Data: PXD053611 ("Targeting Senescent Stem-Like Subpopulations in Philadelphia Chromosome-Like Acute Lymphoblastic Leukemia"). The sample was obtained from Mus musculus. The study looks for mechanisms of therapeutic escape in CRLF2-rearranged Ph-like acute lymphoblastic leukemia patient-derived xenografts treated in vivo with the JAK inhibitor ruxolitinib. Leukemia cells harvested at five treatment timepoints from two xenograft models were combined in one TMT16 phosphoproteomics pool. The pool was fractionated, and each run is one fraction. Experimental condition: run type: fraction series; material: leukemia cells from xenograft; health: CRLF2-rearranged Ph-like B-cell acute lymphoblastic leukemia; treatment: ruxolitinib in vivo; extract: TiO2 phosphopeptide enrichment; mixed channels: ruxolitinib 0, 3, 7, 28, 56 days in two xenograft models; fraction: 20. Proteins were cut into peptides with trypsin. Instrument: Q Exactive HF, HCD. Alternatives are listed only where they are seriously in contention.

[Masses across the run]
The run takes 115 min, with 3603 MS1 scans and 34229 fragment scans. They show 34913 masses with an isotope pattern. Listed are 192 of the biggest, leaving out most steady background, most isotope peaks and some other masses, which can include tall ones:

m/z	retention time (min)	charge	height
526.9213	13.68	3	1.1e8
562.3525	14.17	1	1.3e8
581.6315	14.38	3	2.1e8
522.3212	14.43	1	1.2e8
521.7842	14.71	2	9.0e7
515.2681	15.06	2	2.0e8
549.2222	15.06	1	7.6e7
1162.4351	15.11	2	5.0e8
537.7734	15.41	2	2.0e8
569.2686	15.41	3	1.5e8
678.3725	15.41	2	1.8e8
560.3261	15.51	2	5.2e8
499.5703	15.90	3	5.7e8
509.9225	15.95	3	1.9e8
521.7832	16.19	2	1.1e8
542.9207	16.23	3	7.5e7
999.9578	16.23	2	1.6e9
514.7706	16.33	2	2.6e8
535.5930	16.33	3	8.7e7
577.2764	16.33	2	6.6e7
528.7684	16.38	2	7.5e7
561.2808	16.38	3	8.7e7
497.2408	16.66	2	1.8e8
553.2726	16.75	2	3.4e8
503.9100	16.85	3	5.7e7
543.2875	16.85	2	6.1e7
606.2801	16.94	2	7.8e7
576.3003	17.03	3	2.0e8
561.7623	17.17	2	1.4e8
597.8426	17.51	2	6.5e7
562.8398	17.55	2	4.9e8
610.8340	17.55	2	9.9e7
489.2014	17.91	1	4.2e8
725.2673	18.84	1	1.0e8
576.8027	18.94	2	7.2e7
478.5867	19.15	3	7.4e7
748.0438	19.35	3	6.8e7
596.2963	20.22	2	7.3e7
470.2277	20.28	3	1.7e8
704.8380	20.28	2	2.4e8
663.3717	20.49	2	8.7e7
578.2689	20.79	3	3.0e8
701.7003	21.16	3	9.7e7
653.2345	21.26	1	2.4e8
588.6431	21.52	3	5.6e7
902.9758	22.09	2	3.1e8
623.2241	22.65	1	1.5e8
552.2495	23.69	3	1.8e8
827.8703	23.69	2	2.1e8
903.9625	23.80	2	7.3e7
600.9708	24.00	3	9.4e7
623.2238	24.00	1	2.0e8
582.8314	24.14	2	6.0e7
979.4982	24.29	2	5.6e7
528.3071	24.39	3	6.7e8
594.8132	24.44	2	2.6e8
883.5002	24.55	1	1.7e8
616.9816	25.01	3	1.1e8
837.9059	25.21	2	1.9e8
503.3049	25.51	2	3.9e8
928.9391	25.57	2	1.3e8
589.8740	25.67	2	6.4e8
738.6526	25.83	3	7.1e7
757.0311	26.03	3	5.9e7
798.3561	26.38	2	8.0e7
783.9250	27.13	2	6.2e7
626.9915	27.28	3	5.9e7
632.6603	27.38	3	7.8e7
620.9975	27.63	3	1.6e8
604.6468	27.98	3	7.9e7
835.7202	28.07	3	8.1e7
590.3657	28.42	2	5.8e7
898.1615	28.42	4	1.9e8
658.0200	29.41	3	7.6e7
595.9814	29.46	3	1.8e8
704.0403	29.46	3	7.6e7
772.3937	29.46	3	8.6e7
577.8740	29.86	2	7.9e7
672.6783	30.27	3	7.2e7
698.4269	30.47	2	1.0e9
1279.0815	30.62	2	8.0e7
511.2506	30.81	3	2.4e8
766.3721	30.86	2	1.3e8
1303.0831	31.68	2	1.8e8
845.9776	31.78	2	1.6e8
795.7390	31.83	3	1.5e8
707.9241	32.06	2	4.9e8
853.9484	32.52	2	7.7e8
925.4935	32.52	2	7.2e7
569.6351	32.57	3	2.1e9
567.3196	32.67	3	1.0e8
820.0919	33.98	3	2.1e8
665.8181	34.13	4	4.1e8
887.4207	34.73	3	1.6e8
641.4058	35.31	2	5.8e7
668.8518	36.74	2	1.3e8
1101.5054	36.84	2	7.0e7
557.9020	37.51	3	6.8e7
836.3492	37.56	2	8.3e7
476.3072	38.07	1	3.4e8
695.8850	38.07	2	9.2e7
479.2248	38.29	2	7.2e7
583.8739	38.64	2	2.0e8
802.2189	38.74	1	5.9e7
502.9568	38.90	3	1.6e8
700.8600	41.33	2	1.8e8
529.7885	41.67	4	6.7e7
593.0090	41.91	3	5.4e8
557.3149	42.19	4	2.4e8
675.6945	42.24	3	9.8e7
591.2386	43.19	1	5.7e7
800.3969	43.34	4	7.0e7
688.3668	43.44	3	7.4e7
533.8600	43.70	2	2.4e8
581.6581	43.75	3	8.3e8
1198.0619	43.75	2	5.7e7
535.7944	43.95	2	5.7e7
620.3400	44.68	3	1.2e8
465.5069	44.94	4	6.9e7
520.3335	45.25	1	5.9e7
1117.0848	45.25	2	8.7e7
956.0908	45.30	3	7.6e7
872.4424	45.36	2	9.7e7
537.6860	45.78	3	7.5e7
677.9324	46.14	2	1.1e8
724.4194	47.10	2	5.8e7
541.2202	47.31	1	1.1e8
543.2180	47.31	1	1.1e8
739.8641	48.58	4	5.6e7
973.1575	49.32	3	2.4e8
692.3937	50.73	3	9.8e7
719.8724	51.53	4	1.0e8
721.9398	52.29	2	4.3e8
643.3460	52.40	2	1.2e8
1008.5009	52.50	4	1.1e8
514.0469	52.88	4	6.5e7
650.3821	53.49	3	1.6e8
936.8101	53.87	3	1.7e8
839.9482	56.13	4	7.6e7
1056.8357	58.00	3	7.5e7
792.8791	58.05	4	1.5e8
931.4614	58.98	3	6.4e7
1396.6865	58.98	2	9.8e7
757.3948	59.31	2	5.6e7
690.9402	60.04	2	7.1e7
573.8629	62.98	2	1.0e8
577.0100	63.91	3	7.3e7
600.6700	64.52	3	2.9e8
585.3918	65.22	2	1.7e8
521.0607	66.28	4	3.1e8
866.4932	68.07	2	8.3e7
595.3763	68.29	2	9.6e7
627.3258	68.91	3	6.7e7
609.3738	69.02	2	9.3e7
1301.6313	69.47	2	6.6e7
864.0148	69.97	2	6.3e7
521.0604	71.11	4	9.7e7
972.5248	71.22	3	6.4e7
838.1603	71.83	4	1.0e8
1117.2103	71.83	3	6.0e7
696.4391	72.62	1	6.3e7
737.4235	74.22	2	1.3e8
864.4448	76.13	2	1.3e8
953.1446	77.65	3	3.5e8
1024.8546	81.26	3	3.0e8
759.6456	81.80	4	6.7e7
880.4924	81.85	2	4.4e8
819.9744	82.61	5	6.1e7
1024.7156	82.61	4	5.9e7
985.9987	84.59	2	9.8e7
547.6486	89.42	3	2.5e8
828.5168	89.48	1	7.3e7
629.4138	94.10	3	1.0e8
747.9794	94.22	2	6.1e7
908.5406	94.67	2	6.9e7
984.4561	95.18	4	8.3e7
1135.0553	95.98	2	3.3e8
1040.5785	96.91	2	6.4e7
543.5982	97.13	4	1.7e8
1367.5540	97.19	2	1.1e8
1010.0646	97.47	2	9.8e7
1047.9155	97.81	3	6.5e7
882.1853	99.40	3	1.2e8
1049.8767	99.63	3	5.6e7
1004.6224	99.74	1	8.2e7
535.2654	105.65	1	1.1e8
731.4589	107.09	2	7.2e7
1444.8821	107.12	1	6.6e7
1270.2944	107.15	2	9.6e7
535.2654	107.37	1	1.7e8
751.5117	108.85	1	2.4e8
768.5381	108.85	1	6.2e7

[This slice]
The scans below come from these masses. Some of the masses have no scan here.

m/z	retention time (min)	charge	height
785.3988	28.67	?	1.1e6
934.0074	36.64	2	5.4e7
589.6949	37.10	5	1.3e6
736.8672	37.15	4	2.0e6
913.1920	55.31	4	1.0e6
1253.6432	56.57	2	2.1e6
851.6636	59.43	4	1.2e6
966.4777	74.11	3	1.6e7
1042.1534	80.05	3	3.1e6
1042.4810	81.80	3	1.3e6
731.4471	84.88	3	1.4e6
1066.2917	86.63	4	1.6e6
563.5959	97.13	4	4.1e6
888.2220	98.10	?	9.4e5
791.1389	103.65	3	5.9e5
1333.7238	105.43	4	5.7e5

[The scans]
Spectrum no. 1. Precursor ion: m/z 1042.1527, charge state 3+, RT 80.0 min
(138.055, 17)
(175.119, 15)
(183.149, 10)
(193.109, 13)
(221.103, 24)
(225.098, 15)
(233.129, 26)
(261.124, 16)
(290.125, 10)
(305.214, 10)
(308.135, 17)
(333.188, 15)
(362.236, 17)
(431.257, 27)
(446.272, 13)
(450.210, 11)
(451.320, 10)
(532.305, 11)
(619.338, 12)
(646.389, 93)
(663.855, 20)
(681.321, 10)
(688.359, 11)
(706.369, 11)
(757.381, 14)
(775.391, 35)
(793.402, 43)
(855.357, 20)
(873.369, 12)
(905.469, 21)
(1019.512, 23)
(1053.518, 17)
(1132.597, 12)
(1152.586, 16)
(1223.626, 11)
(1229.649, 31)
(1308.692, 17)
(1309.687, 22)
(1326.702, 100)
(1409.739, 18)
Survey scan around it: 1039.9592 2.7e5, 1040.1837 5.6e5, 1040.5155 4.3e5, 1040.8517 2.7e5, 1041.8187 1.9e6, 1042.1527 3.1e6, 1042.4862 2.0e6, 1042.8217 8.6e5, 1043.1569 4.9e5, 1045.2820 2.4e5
Assignments: 175.119 = y1 +R, 333.188 = y3 +GT, 446.272 = y4 +L, 646.389 = y6 +SI, 905.469 = y9 +GSD, 1019.512 = y10 +N, 1132.597 = y11 +I, 1229.649 = y12 +P, 1326.702 = y13 +P, 663.855 = y13^2, 362.236 = b1 +(tmtpro)-G, 1308.692 = y13-H2O, 1309.687 = y13-NH3, 1409.739 = y14-H3PO4, 431.257 = b2-H3PO4, 532.305 = b3-H3PO4, 619.338 = b4-H3PO4, 706.369 = b5-H3PO4, 793.402 = b6-H3PO4, 873.369 = b6-H2O, 1053.518 = b8-H3PO4, 1152.586 = b9-H3PO4, 1223.626 = b10-H3PO4, 225.098 = int. SH, 233.129 = int. PY-CO, 261.124 = int. PY, 305.214 = cleaved tag
Best hit: (tmtpro)-GS(ph)TSSSPYVAASHT(ph)PPINGSDSILGTR at M+1
Match confidence: 55%
Also possible: (tmtpro)-GSTSSS(ph)PYVAASHT(ph)PPINGSDSILGTR at M+1 (prob. 15%); (tmtpro)-GSTS(ph)SSPYVAASHT(ph)PPINGSDSILGTR at M+1 (prob. 10%); (tmtpro)-GST(ph)SSSPYVAASHT(ph)PPINGSDSILGTR at M+1 (prob. 10%)

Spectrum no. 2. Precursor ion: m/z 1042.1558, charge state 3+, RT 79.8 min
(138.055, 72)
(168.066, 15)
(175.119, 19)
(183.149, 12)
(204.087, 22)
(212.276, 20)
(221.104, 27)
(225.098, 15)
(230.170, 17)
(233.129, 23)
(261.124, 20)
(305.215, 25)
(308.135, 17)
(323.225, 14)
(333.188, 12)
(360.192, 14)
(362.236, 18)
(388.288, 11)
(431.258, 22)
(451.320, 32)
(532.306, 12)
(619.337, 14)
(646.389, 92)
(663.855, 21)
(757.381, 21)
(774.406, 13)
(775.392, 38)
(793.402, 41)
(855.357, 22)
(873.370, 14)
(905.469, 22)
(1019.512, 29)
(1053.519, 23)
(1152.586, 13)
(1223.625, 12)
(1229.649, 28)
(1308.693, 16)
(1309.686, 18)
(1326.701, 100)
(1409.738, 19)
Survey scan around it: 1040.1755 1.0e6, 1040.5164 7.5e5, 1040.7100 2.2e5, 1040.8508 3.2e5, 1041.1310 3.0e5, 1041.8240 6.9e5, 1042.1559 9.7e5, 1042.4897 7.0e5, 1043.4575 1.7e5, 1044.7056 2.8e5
Assignments: 175.119 = y1 +R, 333.188 = y3 +GT, 646.389 = y6 +SIL, 905.469 = y9 +GSD, 1019.512 = y10 +N, 1229.649 = y12 +PI, 1326.701 = y13 +P, 663.855 = y13^2, 362.236 = b1 +(tmtpro)-G, 1308.693 = y13-H2O, 1309.686 = y13-NH3, 1409.738 = y14-H3PO4, 431.258 = b2-H3PO4, 532.306 = b3-H3PO4, 619.337 = b4-H3PO4, 793.402 = b6-H3PO4, 873.370 = b6-H2O, 1053.519 = b8-H3PO4, 1152.586 = b9-H3PO4, 1223.625 = b10-H3PO4, 225.098 = int. SH, 233.129 = int. PY-CO, 261.124 = int. PY, 360.192 = int. PYV, 305.215 = cleaved tag
Best hit: (tmtpro)-GS(ph)TSSSPYVAASHT(ph)PPINGSDSILGTR at M+1
Match confidence: 45%
Also possible: (tmtpro)-GSTSSS(ph)PYVAASHT(ph)PPINGSDSILGTR at M+1 (prob. 15%); (tmtpro)-GSTS(ph)SSPYVAASHT(ph)PPINGSDSILGTR at M+1 (prob. 15%); (tmtpro)-GST(ph)SSSPYVAASHT(ph)PPINGSDSILGTR at M+1 (prob. 10%)

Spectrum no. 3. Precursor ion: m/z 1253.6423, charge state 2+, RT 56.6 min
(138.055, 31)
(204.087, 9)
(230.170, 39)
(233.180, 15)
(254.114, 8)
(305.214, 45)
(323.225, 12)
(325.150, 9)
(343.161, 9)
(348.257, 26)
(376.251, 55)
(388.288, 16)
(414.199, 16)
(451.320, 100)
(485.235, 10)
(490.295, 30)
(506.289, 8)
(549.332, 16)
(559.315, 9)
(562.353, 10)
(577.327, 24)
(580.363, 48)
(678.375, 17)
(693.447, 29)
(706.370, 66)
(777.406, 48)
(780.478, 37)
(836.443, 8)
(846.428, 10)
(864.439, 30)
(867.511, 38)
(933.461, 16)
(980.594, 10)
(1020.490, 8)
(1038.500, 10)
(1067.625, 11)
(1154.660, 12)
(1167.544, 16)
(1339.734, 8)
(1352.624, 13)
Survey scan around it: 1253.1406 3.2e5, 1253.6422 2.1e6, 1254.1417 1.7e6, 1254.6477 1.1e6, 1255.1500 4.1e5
Assignments: 451.320 = y1 +K(tmtpro), 580.363 = y2 +E, 693.447 = y3 +L, 780.478 = y4 +S, 867.511 = y5 +S, 980.594 = y6 +L, 1067.625 = y7 +S, 1154.660 = y8 +S, 1339.734 = y10 +GQ, 376.251 = b1 +(tmtpro)-A, 490.295 = b2 +N, 577.327 = b3 +S, 706.370 = b4 +E, 777.406 = b5 +A, 864.439 = b6 +S, 1038.500 = b8 +SS, 1167.544 = b9 +E, 1352.624 = b11 +GQ, 562.353 = y2-H2O, 559.315 = b3-H2O, 846.428 = b6-H2O, 933.461 = b7-H2O, 1020.490 = b8-H2O, 348.257 = a1, 549.332 = a3, 678.375 = a4, 836.443 = a6, 305.214 = cleaved tag
Best hit: (tmtpro)-ANSEASSSEGQSSLSSLEK(tmtpro)
Match confidence: 99%

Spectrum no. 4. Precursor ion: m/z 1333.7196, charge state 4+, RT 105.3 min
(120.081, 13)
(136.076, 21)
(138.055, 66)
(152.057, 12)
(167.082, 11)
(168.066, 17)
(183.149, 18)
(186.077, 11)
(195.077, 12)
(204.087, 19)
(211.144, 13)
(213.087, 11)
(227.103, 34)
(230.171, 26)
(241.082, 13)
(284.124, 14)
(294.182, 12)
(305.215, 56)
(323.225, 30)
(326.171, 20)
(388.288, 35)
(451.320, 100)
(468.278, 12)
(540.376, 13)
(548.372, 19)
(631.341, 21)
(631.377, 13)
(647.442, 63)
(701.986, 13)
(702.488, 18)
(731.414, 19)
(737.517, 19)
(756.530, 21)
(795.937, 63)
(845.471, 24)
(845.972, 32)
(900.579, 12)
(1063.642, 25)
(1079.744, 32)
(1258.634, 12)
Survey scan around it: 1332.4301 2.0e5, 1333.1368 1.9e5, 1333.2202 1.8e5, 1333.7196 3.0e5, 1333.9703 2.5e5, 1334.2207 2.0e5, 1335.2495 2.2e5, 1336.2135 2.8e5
Assignments: 451.320 = y1 +K(tmtpro), 647.442 = y3 +PV, 1079.744 = y4 +K(tmtpro), 540.376 = y4^2, 701.986 = y7^2 +PII, 737.517 = b1 +(tmtpro)-K(tmtpro), 900.579 = b2 +Y, 1063.642 = b3 +Y, 631.377 = b5^2 +PT, 731.414 = b7^2 +AE, 795.937 = b8^2 +E, 845.471 = b9^2 +V, 183.149 = int. PL-CO, 211.144 = int. PL, 227.103 = int. PE, 284.124 = int. GPE, 326.171 = int. PEV, 756.530 = int. PIIK(tmtpro), 136.076 = Imm-Y, 305.215 = cleaved tag, 702.488 = y7^2 M+1, 845.972 = b9^2 M+1
Best hit: (tmtpro)-K(tmtpro)YYPTAEEVY(ph)GPEVETIVQEEDTQPLTEPIIK(tmtpro)PVK(tmtpro) at M+2
Match confidence: 35%
Also possible: (tmtpro)-K(tmtpro)YYPTAEEVYGPEVETIVQEEDTQPLT(ph)EPIIK(tmtpro)PVK(tmtpro) at M+2 (prob. 20%); (tmtpro)-K(tmtpro)YYPTAEEVYGPEVETIVQEEDT(ph)QPLTEPIIK(tmtpro)PVK(tmtpro) at M+2 (prob. 15%); (tmtpro)-K(tmtpro)YYPTAEEVYGPEVET(ph)IVQEEDTQPLTEPIIK(tmtpro)PVK(tmtpro) at M+2 (prob. 15%)

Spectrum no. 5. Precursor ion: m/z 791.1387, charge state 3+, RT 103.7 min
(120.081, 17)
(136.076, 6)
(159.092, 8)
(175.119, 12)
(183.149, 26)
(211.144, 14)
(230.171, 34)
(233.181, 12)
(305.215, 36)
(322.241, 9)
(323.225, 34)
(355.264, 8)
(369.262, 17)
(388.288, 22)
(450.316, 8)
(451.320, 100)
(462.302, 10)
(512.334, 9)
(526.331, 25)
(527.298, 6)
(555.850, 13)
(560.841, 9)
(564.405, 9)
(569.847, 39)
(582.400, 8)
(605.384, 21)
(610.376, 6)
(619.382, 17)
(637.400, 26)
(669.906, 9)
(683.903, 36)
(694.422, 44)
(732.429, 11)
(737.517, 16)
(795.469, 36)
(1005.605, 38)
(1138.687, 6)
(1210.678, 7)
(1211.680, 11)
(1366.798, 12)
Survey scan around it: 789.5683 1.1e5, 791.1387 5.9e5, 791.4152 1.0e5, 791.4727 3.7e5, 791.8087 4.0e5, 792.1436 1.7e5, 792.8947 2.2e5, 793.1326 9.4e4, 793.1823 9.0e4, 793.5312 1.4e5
Assignments: 451.320 = y1 +K(tmtpro), 637.400 = y2 +W, 694.422 = y3 +G, 795.469 = y4 +T, 1005.605 = y6 +PL, 737.517 = b1 +(tmtpro)-K(tmtpro), 369.262 = b1^2, 462.302 = b2^2 +W, 526.331 = b3^2 +Q, 1138.687 = b4 +S, 569.847 = b4^2, 619.382 = b5^2 +V, 1366.798 = b6 +E, 683.903 = b6^2, 732.429 = b7^2 +P, 560.841 = b4-H2O^2, 610.376 = b5-H2O^2, 183.149 = int. PL-CO, 211.144 = int. PL, 159.092 = Imm-W, 305.215 = cleaved tag
Best hit: (tmtpro)-K(tmtpro)WQSVEPLTGWK(tmtpro)
Match confidence: 99%

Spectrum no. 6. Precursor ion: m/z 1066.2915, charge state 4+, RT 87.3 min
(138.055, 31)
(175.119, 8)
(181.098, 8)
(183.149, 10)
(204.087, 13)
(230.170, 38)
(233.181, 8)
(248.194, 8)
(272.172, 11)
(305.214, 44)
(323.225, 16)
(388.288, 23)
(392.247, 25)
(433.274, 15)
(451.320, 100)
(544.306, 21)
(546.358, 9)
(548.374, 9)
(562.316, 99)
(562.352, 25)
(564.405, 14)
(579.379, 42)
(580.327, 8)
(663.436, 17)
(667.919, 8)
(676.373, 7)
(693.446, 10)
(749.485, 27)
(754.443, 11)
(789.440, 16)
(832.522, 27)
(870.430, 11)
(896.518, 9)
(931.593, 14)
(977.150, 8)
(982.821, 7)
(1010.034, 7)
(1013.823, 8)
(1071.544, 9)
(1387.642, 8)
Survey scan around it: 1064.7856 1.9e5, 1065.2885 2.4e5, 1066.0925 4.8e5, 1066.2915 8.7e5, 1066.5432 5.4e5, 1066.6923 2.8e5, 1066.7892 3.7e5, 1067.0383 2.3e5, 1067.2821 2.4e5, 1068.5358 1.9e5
Assignments: 451.320 = y1 +K(tmtpro), 579.379 = y2 +Q, 749.485 = y4 +GI, 896.518 = y5 +M(ox), 433.274 = b1 +(tmtpro)-Q, 546.358 = b2 +L, 789.440 = b4 +QD, 667.919 = b6^2 +K(tmtpro)L, 562.352 = y2-NH3, 832.522 = y5-CH4SO, 931.593 = y6-CH4SO, 1010.034 = b12-H3PO4^2, 305.214 = cleaved tag
Best hit: (tmtpro)-QLQDK(tmtpro)LNES(ph)DEQHQENEGTNQLVM(ox)GIQK(tmtpro)
Match confidence: 80%
Also possible: (tmtpro)-QLQDK(tmtpro)LNESDEQHQENEGT(ph)NQLVM(ox)GIQK(tmtpro) (prob. 10%)

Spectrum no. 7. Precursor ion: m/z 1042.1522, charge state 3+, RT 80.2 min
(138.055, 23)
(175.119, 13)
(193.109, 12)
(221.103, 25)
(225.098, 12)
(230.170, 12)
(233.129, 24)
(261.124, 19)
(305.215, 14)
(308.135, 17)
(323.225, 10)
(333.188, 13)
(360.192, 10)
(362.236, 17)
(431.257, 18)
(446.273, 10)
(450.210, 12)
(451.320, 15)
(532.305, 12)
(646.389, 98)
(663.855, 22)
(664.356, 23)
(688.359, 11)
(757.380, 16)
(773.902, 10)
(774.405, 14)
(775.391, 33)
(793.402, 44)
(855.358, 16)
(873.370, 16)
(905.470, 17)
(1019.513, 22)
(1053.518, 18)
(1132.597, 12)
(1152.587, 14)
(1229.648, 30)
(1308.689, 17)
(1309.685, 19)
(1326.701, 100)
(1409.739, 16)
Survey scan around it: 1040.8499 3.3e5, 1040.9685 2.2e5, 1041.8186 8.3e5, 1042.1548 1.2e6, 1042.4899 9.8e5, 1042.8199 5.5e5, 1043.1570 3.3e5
Assignments: 175.119 = y1 +R, 333.188 = y3 +GT, 446.273 = y4 +L, 646.389 = y6 +SI, 905.470 = y9 +GSD, 1019.513 = y10 +N, 1132.597 = y11 +I, 1229.648 = y12 +P, 1326.701 = y13 +P, 663.855 = y13^2, 362.236 = b1 +(tmtpro)-G, 1308.689 = y13-H2O, 1309.685 = y13-NH3, 1409.739 = y14-H3PO4, 773.902 = y15-H3PO4^2, 431.257 = b2-H3PO4, 532.305 = b3-H3PO4, 793.402 = b6-H3PO4, 873.370 = b6-H2O, 1053.518 = b8-H3PO4, 1152.587 = b9-H3PO4, 225.098 = int. SH, 233.129 = int. PY-CO, 261.124 = int. PY, 360.192 = int. PYV, 305.215 = cleaved tag, 664.356 = y13^2 M+1, 774.405 = y15-H3PO4^2 M+1
Best hit: (tmtpro)-GS(ph)TSSSPYVAASHT(ph)PPINGSDSILGTR at M+1
Match confidence: 60%
Also possible: (tmtpro)-GSTSSS(ph)PYVAASHT(ph)PPINGSDSILGTR at M+1 (prob. 10%); (tmtpro)-GST(ph)SSSPYVAASHT(ph)PPINGSDSILGTR at M+1 (prob. 10%); (tmtpro)-GSTS(ph)SSPYVAASHT(ph)PPINGSDSILGTR at M+1 (prob. 10%)

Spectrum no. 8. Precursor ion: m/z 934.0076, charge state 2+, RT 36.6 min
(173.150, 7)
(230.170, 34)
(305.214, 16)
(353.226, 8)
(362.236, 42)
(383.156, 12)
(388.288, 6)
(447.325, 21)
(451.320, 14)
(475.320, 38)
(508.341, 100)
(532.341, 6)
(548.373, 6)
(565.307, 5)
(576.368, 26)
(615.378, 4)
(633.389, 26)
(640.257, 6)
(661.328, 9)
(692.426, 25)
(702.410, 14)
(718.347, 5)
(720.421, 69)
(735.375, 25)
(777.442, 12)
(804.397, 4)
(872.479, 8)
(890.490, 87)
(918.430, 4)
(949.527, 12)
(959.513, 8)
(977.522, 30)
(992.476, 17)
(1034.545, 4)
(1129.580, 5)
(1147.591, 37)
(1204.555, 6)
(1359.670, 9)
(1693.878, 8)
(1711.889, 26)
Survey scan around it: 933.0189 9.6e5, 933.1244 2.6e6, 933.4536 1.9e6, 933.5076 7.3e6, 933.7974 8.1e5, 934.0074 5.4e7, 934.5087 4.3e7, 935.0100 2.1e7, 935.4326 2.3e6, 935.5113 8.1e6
Assignments: 451.320 = y1 +K(tmtpro), 508.341 = y2 +G, 777.442 = y5 +GPD, 1034.545 = y8 +GSP(ox), 362.236 = b1 +(tmtpro)-G, 475.320 = b2 +L, 576.368 = b3 +T, 633.389 = b4 +G, 720.421 = b5 +S, 890.490 = b7 +P(ox)G, 977.522 = b8 +S, 1147.591 = b10 +P(ox)G, 1359.670 = b12 +PD, 615.378 = b4-H2O, 702.410 = b5-H2O, 872.479 = b7-H2O, 959.513 = b8-H2O, 1129.580 = b10-H2O, 447.325 = a2, 548.373 = a3, 692.426 = a5, 949.527 = a8, 383.156 = int. P(ox)GPD, 305.214 = cleaved tag
Best hit: (tmtpro)-GLTGSP(ox)GSP(ox)GPDGK(tmtpro)
Match confidence: 50%

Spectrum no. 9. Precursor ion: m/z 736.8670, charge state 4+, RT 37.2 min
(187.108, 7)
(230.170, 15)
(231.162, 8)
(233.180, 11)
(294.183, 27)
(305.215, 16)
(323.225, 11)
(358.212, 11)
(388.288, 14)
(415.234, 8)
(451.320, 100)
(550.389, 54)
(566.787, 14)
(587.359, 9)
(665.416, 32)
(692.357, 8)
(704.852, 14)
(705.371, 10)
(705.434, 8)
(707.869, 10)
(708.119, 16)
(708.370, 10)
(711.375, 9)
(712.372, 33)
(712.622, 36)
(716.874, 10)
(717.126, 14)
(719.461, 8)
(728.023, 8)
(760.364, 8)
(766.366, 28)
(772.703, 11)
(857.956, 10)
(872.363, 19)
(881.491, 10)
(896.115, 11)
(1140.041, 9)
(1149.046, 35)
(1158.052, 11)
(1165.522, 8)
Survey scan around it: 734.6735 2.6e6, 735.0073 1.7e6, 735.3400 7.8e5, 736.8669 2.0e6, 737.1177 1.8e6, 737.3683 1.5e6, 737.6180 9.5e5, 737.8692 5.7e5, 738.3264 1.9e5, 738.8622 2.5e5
Assignments: 451.320 = y1 +K(tmtpro), 550.389 = y2 +V, 665.416 = y3 +D, 881.491 = y5 +SE, 711.375 = y11^2, 857.956 = y13^2 +HR, 231.162 = b1^2 +(tmtpro)-R, 587.359 = b3-H3PO4, 294.183 = b3-H3PO4^2, 358.212 = b4-H3PO4^2, 415.234 = b5-H3PO4^2, 566.787 = b8-H3PO4^2, 1149.046 = b19-H3PO4^2, 712.372 = p-H3PO4^4, 305.215 = cleaved tag, 712.622 = p-H3PO4^4 M+1
Best hit: (tmtpro)-RGS(ph)QNSSEHRPPASSTSEDVK(tmtpro)
Match confidence: 99%

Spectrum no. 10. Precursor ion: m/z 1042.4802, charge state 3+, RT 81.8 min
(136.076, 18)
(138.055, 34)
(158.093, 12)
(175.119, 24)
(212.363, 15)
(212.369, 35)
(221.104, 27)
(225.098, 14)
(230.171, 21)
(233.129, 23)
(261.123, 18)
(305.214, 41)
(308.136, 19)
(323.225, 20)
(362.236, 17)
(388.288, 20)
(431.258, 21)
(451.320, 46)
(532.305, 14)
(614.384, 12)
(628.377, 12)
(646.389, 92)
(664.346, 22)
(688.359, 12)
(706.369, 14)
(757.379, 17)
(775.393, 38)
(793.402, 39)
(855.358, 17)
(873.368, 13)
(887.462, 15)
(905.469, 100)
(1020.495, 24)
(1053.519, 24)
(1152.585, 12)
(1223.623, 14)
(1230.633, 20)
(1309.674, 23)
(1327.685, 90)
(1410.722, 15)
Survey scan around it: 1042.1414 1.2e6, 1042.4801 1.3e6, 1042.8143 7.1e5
Assignments: 175.119 = y1 +R, 646.389 = y6, 905.469 = y9 +GSD, 1020.495 = y10 +N(deam), 1230.633 = y12 +PI, 1327.685 = y13 +P, 664.346 = y13^2, 362.236 = b1 +(tmtpro)-G, 158.093 = y1-NH3, 628.377 = y6-H2O, 887.462 = y9-H2O, 1309.674 = y13-H2O, 1410.722 = y14-H2O, 431.258 = b2-H2O, 532.305 = b3-H2O, 706.369 = b5-H3PO4, 873.368 = b6-H3PO4, 225.098 = int. SH, 233.129 = int. PY-CO, 261.123 = int. PY, 136.076 = Imm-Y, 305.214 = cleaved tag
Best hit: (tmtpro)-GSTSS(ph)S(ph)PYVAASHTPPIN(deam)GSDSILGTR at M+1
Match confidence: 90%

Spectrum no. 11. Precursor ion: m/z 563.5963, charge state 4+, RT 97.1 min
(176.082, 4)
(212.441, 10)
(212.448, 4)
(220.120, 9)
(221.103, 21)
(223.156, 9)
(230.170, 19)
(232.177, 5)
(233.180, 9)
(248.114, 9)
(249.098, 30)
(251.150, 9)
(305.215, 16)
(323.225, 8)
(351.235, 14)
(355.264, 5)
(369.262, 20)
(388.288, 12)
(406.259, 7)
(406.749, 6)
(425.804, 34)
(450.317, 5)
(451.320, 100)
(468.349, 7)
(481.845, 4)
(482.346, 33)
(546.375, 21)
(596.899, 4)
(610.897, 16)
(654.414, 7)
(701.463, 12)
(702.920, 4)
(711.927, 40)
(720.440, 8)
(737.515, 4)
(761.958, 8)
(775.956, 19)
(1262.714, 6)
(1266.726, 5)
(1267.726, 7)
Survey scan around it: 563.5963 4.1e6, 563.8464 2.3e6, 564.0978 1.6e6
Assignments: 451.320 = y1 +K(tmtpro), 701.463 = y3 +HL, 351.235 = y3^2, 737.515 = b1 +(tmtpro)-K(tmtpro), 369.262 = b1^2, 425.804 = b2^2 +L, 482.346 = b3^2 +I, 546.375 = b4^2 +Q, 610.897 = b5^2 +E, 654.414 = b6^2 +S, 711.927 = b7^2 +D, 775.956 = b8^2 +Q, 406.749 = y4-NH3^2, 702.920 = b7-H2O^2, 223.156 = int. HL-CO, 251.150 = int. HL, 305.215 = cleaved tag
Best hit: (tmtpro)-K(tmtpro)LIQESDQHLK(tmtpro)
Match confidence: 99%

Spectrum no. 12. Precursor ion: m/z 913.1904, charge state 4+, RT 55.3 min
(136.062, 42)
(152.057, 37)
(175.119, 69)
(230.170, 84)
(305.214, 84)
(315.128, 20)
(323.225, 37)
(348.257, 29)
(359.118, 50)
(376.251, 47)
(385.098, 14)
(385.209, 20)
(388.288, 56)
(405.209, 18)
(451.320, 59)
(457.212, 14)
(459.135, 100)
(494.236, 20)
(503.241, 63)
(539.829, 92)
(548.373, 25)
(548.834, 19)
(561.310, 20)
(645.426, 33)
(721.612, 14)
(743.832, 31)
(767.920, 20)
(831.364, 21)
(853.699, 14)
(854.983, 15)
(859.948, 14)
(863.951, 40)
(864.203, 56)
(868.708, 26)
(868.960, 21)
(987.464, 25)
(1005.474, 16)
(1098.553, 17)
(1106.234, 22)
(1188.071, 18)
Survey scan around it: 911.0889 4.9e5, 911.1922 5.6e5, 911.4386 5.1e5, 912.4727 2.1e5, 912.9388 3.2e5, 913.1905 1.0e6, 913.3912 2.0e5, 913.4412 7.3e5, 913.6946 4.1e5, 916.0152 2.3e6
Assignments: 175.119 = y1 +R, 405.209 = y3 +TE, 561.310 = y4 +R, 1005.474 = y7 +EWE, 503.241 = y7^2, 376.251 = b1 +(tmtpro)-A, 987.464 = y7-H2O, 494.236 = y7-H2O^2, 743.832 = y12-H3PO4^2, 1188.071 = y17-H3PO4^2, 539.829 = b6-H3PO4^2, 767.920 = b10-H3PO4^2, 348.257 = a1, 305.214 = cleaved tag
Best hit: (tmtpro)-AGGSK(tmtpro)S(ph)PTEEK(tmtpro)PAS(ph)EDEWERTER at M+1
Match confidence: 75%

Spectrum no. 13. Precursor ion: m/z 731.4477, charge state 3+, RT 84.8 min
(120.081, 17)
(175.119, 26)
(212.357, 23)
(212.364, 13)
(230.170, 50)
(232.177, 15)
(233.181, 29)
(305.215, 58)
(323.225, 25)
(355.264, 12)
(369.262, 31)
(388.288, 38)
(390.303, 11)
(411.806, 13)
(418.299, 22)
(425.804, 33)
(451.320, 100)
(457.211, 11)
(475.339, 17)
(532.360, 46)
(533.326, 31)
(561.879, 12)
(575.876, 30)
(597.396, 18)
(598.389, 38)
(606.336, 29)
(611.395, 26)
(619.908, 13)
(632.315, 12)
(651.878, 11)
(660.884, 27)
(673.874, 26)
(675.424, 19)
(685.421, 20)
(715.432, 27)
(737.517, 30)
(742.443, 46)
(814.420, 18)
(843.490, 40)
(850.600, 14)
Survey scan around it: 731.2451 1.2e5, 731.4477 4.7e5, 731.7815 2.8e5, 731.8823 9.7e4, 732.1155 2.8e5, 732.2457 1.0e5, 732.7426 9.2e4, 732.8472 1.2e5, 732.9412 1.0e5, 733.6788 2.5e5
Assignments: nothing assigned
Best hit: none found

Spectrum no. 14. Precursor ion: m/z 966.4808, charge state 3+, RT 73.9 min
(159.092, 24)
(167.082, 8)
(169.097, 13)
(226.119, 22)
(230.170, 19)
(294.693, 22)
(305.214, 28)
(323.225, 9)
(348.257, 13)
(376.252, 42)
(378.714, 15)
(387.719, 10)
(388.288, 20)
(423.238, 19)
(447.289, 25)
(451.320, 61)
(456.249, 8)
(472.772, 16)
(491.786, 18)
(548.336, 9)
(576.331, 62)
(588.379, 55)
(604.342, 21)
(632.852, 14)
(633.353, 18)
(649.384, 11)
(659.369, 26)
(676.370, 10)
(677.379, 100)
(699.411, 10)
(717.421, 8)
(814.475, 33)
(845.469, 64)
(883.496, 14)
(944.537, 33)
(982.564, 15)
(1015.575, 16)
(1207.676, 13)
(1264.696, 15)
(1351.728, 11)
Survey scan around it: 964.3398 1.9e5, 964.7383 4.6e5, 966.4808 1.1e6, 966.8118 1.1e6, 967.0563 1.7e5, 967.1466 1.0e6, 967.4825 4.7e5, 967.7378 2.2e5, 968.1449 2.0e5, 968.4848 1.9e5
Assignments: 451.320 = y1 +K(tmtpro), 588.379 = y2 +H, 294.693 = y2^2, 717.421 = y3 +E, 814.475 = y4 +P, 376.252 = b1 +(tmtpro)-A, 447.289 = b2 +A, 576.331 = b3 +E, 677.379 = b4 +T, 845.469 = b6 +PA, 944.537 = b7 +V, 1015.575 = b8 +A, 699.411 = y3-H2O, 883.496 = y5-H3PO4, 982.564 = y6-H3PO4, 491.786 = y6-H3PO4^2, 1207.676 = y8-H3PO4, 604.342 = y8-H3PO4^2, 1264.696 = y9-H3PO4, 632.852 = y9-H3PO4^2, 1351.728 = y10-H3PO4, 676.370 = y10-H3PO4^2, 659.369 = b4-H2O, 348.257 = a1, 548.336 = a3, 649.384 = a4, 169.097 = int. PA, 226.119 = int. PQ, 159.092 = Imm-W, 305.214 = cleaved tag, 633.353 = y9-H3PO4^2 M+1
Best hit: (tmtpro)-AAETPAVASC(cam)WSGPQVS(ph)PEHK(tmtpro)
Match confidence: 99%

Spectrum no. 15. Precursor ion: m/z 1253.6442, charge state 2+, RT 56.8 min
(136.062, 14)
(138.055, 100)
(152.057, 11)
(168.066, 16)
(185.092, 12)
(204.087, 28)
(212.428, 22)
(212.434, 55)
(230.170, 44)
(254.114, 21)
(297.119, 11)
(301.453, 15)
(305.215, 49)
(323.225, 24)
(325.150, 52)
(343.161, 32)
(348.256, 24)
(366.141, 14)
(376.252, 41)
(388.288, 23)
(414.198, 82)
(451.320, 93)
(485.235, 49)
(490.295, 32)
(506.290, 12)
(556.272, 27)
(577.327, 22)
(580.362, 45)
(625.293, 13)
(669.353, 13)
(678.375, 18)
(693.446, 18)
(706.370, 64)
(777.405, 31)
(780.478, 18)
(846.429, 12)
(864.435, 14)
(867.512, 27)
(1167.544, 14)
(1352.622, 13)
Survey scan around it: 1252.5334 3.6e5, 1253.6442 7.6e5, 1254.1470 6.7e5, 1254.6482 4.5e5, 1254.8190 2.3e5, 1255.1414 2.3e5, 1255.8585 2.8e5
The same precursor as scan 3 and at about the same time. Recurring here: scan 3's b6, b9, b11, y1, y2, y3, y4 and y5.
Assignments: 451.320 = y1 +K(tmtpro), 580.362 = y2 +E, 693.446 = y3 +L, 780.478 = y4 +S, 867.512 = y5 +S, 376.252 = b1 +(tmtpro)-A, 490.295 = b2 +N, 577.327 = b3 +S, 706.370 = b4 +E, 777.405 = b5 +A, 864.435 = b6 +S, 1167.544 = b9 +SSE, 1352.622 = b11 +GQ, 846.429 = b6-H2O, 348.256 = a1, 678.375 = a4, 305.215 = cleaved tag
Best hit: (tmtpro)-ANSEASSSEGQSSLSSLEK(tmtpro)
Match confidence: 99%

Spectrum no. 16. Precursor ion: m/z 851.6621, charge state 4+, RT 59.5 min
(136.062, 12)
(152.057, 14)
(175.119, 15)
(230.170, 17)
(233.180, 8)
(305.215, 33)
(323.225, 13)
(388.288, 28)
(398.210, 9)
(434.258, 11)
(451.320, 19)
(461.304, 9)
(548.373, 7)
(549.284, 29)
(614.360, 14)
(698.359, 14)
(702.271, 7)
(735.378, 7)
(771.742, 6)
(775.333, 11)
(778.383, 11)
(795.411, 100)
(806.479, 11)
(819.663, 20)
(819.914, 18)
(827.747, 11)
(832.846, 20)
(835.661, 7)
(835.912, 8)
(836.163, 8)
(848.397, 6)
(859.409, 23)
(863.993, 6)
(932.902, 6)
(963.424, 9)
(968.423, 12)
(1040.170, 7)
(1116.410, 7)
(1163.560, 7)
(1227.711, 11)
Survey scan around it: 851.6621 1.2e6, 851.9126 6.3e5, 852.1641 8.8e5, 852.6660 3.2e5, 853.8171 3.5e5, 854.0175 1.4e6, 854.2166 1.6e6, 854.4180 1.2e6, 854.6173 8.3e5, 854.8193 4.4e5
Assignments: 175.119 = y1 +R, 859.409 = y7, 434.258 = b1 +(tmtpro)-E, 549.284 = b2 +D, 698.359 = y6-CH4SO, 795.411 = y7-CH4SO, 1227.711 = y8-CH4SO, 848.397 = b5-CH4SO, 963.424 = b6-CH4SO, 835.661 = p-CH4SO^4, 305.215 = cleaved tag, 835.912 = p-CH4SO^4 M+1, 836.163 = p-CH4SO^4 M+2
Best hit: (tmtpro)-EDSM(ox)EDRGEEDDSLAIK(tmtpro)PPQQM(ox)SR
Match confidence: 60%

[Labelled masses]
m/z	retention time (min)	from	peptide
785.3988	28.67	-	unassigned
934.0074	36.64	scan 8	(tmtpro)-GLTGSP(ox)GSP(ox)GPDGK(tmtpro) (uncertain)
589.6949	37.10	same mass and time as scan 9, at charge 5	(tmtpro)-RGS(ph)QNSSEHRPPASSTSEDVK(tmtpro)
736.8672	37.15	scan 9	(tmtpro)-RGS(ph)QNSSEHRPPASSTSEDVK(tmtpro)
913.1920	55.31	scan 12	(tmtpro)-AGGSK(tmtpro)S(ph)PTEEK(tmtpro)PAS(ph)EDEWERTER at M+1 (uncertain)
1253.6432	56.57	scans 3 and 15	(tmtpro)-ANSEASSSEGQSSLSSLEK(tmtpro)
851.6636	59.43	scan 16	(tmtpro)-EDSM(ox)EDRGEEDDSLAIK(tmtpro)PPQQM(ox)SR (uncertain)
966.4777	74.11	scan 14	(tmtpro)-AAETPAVASC(cam)WSGPQVS(ph)PEHK(tmtpro)
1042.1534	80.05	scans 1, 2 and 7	(tmtpro)-GS(ph)TSSSPYVAASHT(ph)PPINGSDSILGTR at M+1 (site uncertain)
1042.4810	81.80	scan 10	(tmtpro)-GSTSS(ph)S(ph)PYVAASHTPPIN(deam)GSDSILGTR at M+1
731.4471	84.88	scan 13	unassigned
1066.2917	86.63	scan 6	(tmtpro)-QLQDK(tmtpro)LNES(ph)DEQHQENEGTNQLVM(ox)GIQK(tmtpro) (site uncertain)
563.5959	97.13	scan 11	(tmtpro)-K(tmtpro)LIQESDQHLK(tmtpro)
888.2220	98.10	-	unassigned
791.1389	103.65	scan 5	(tmtpro)-K(tmtpro)WQSVEPLTGWK(tmtpro)
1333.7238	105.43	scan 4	(tmtpro)-K(tmtpro)YYPTAEEVY(ph)GPEVETIVQEEDTQPLTEPIIK(tmtpro)PVK(tmtpro) at M+2 (site uncertain)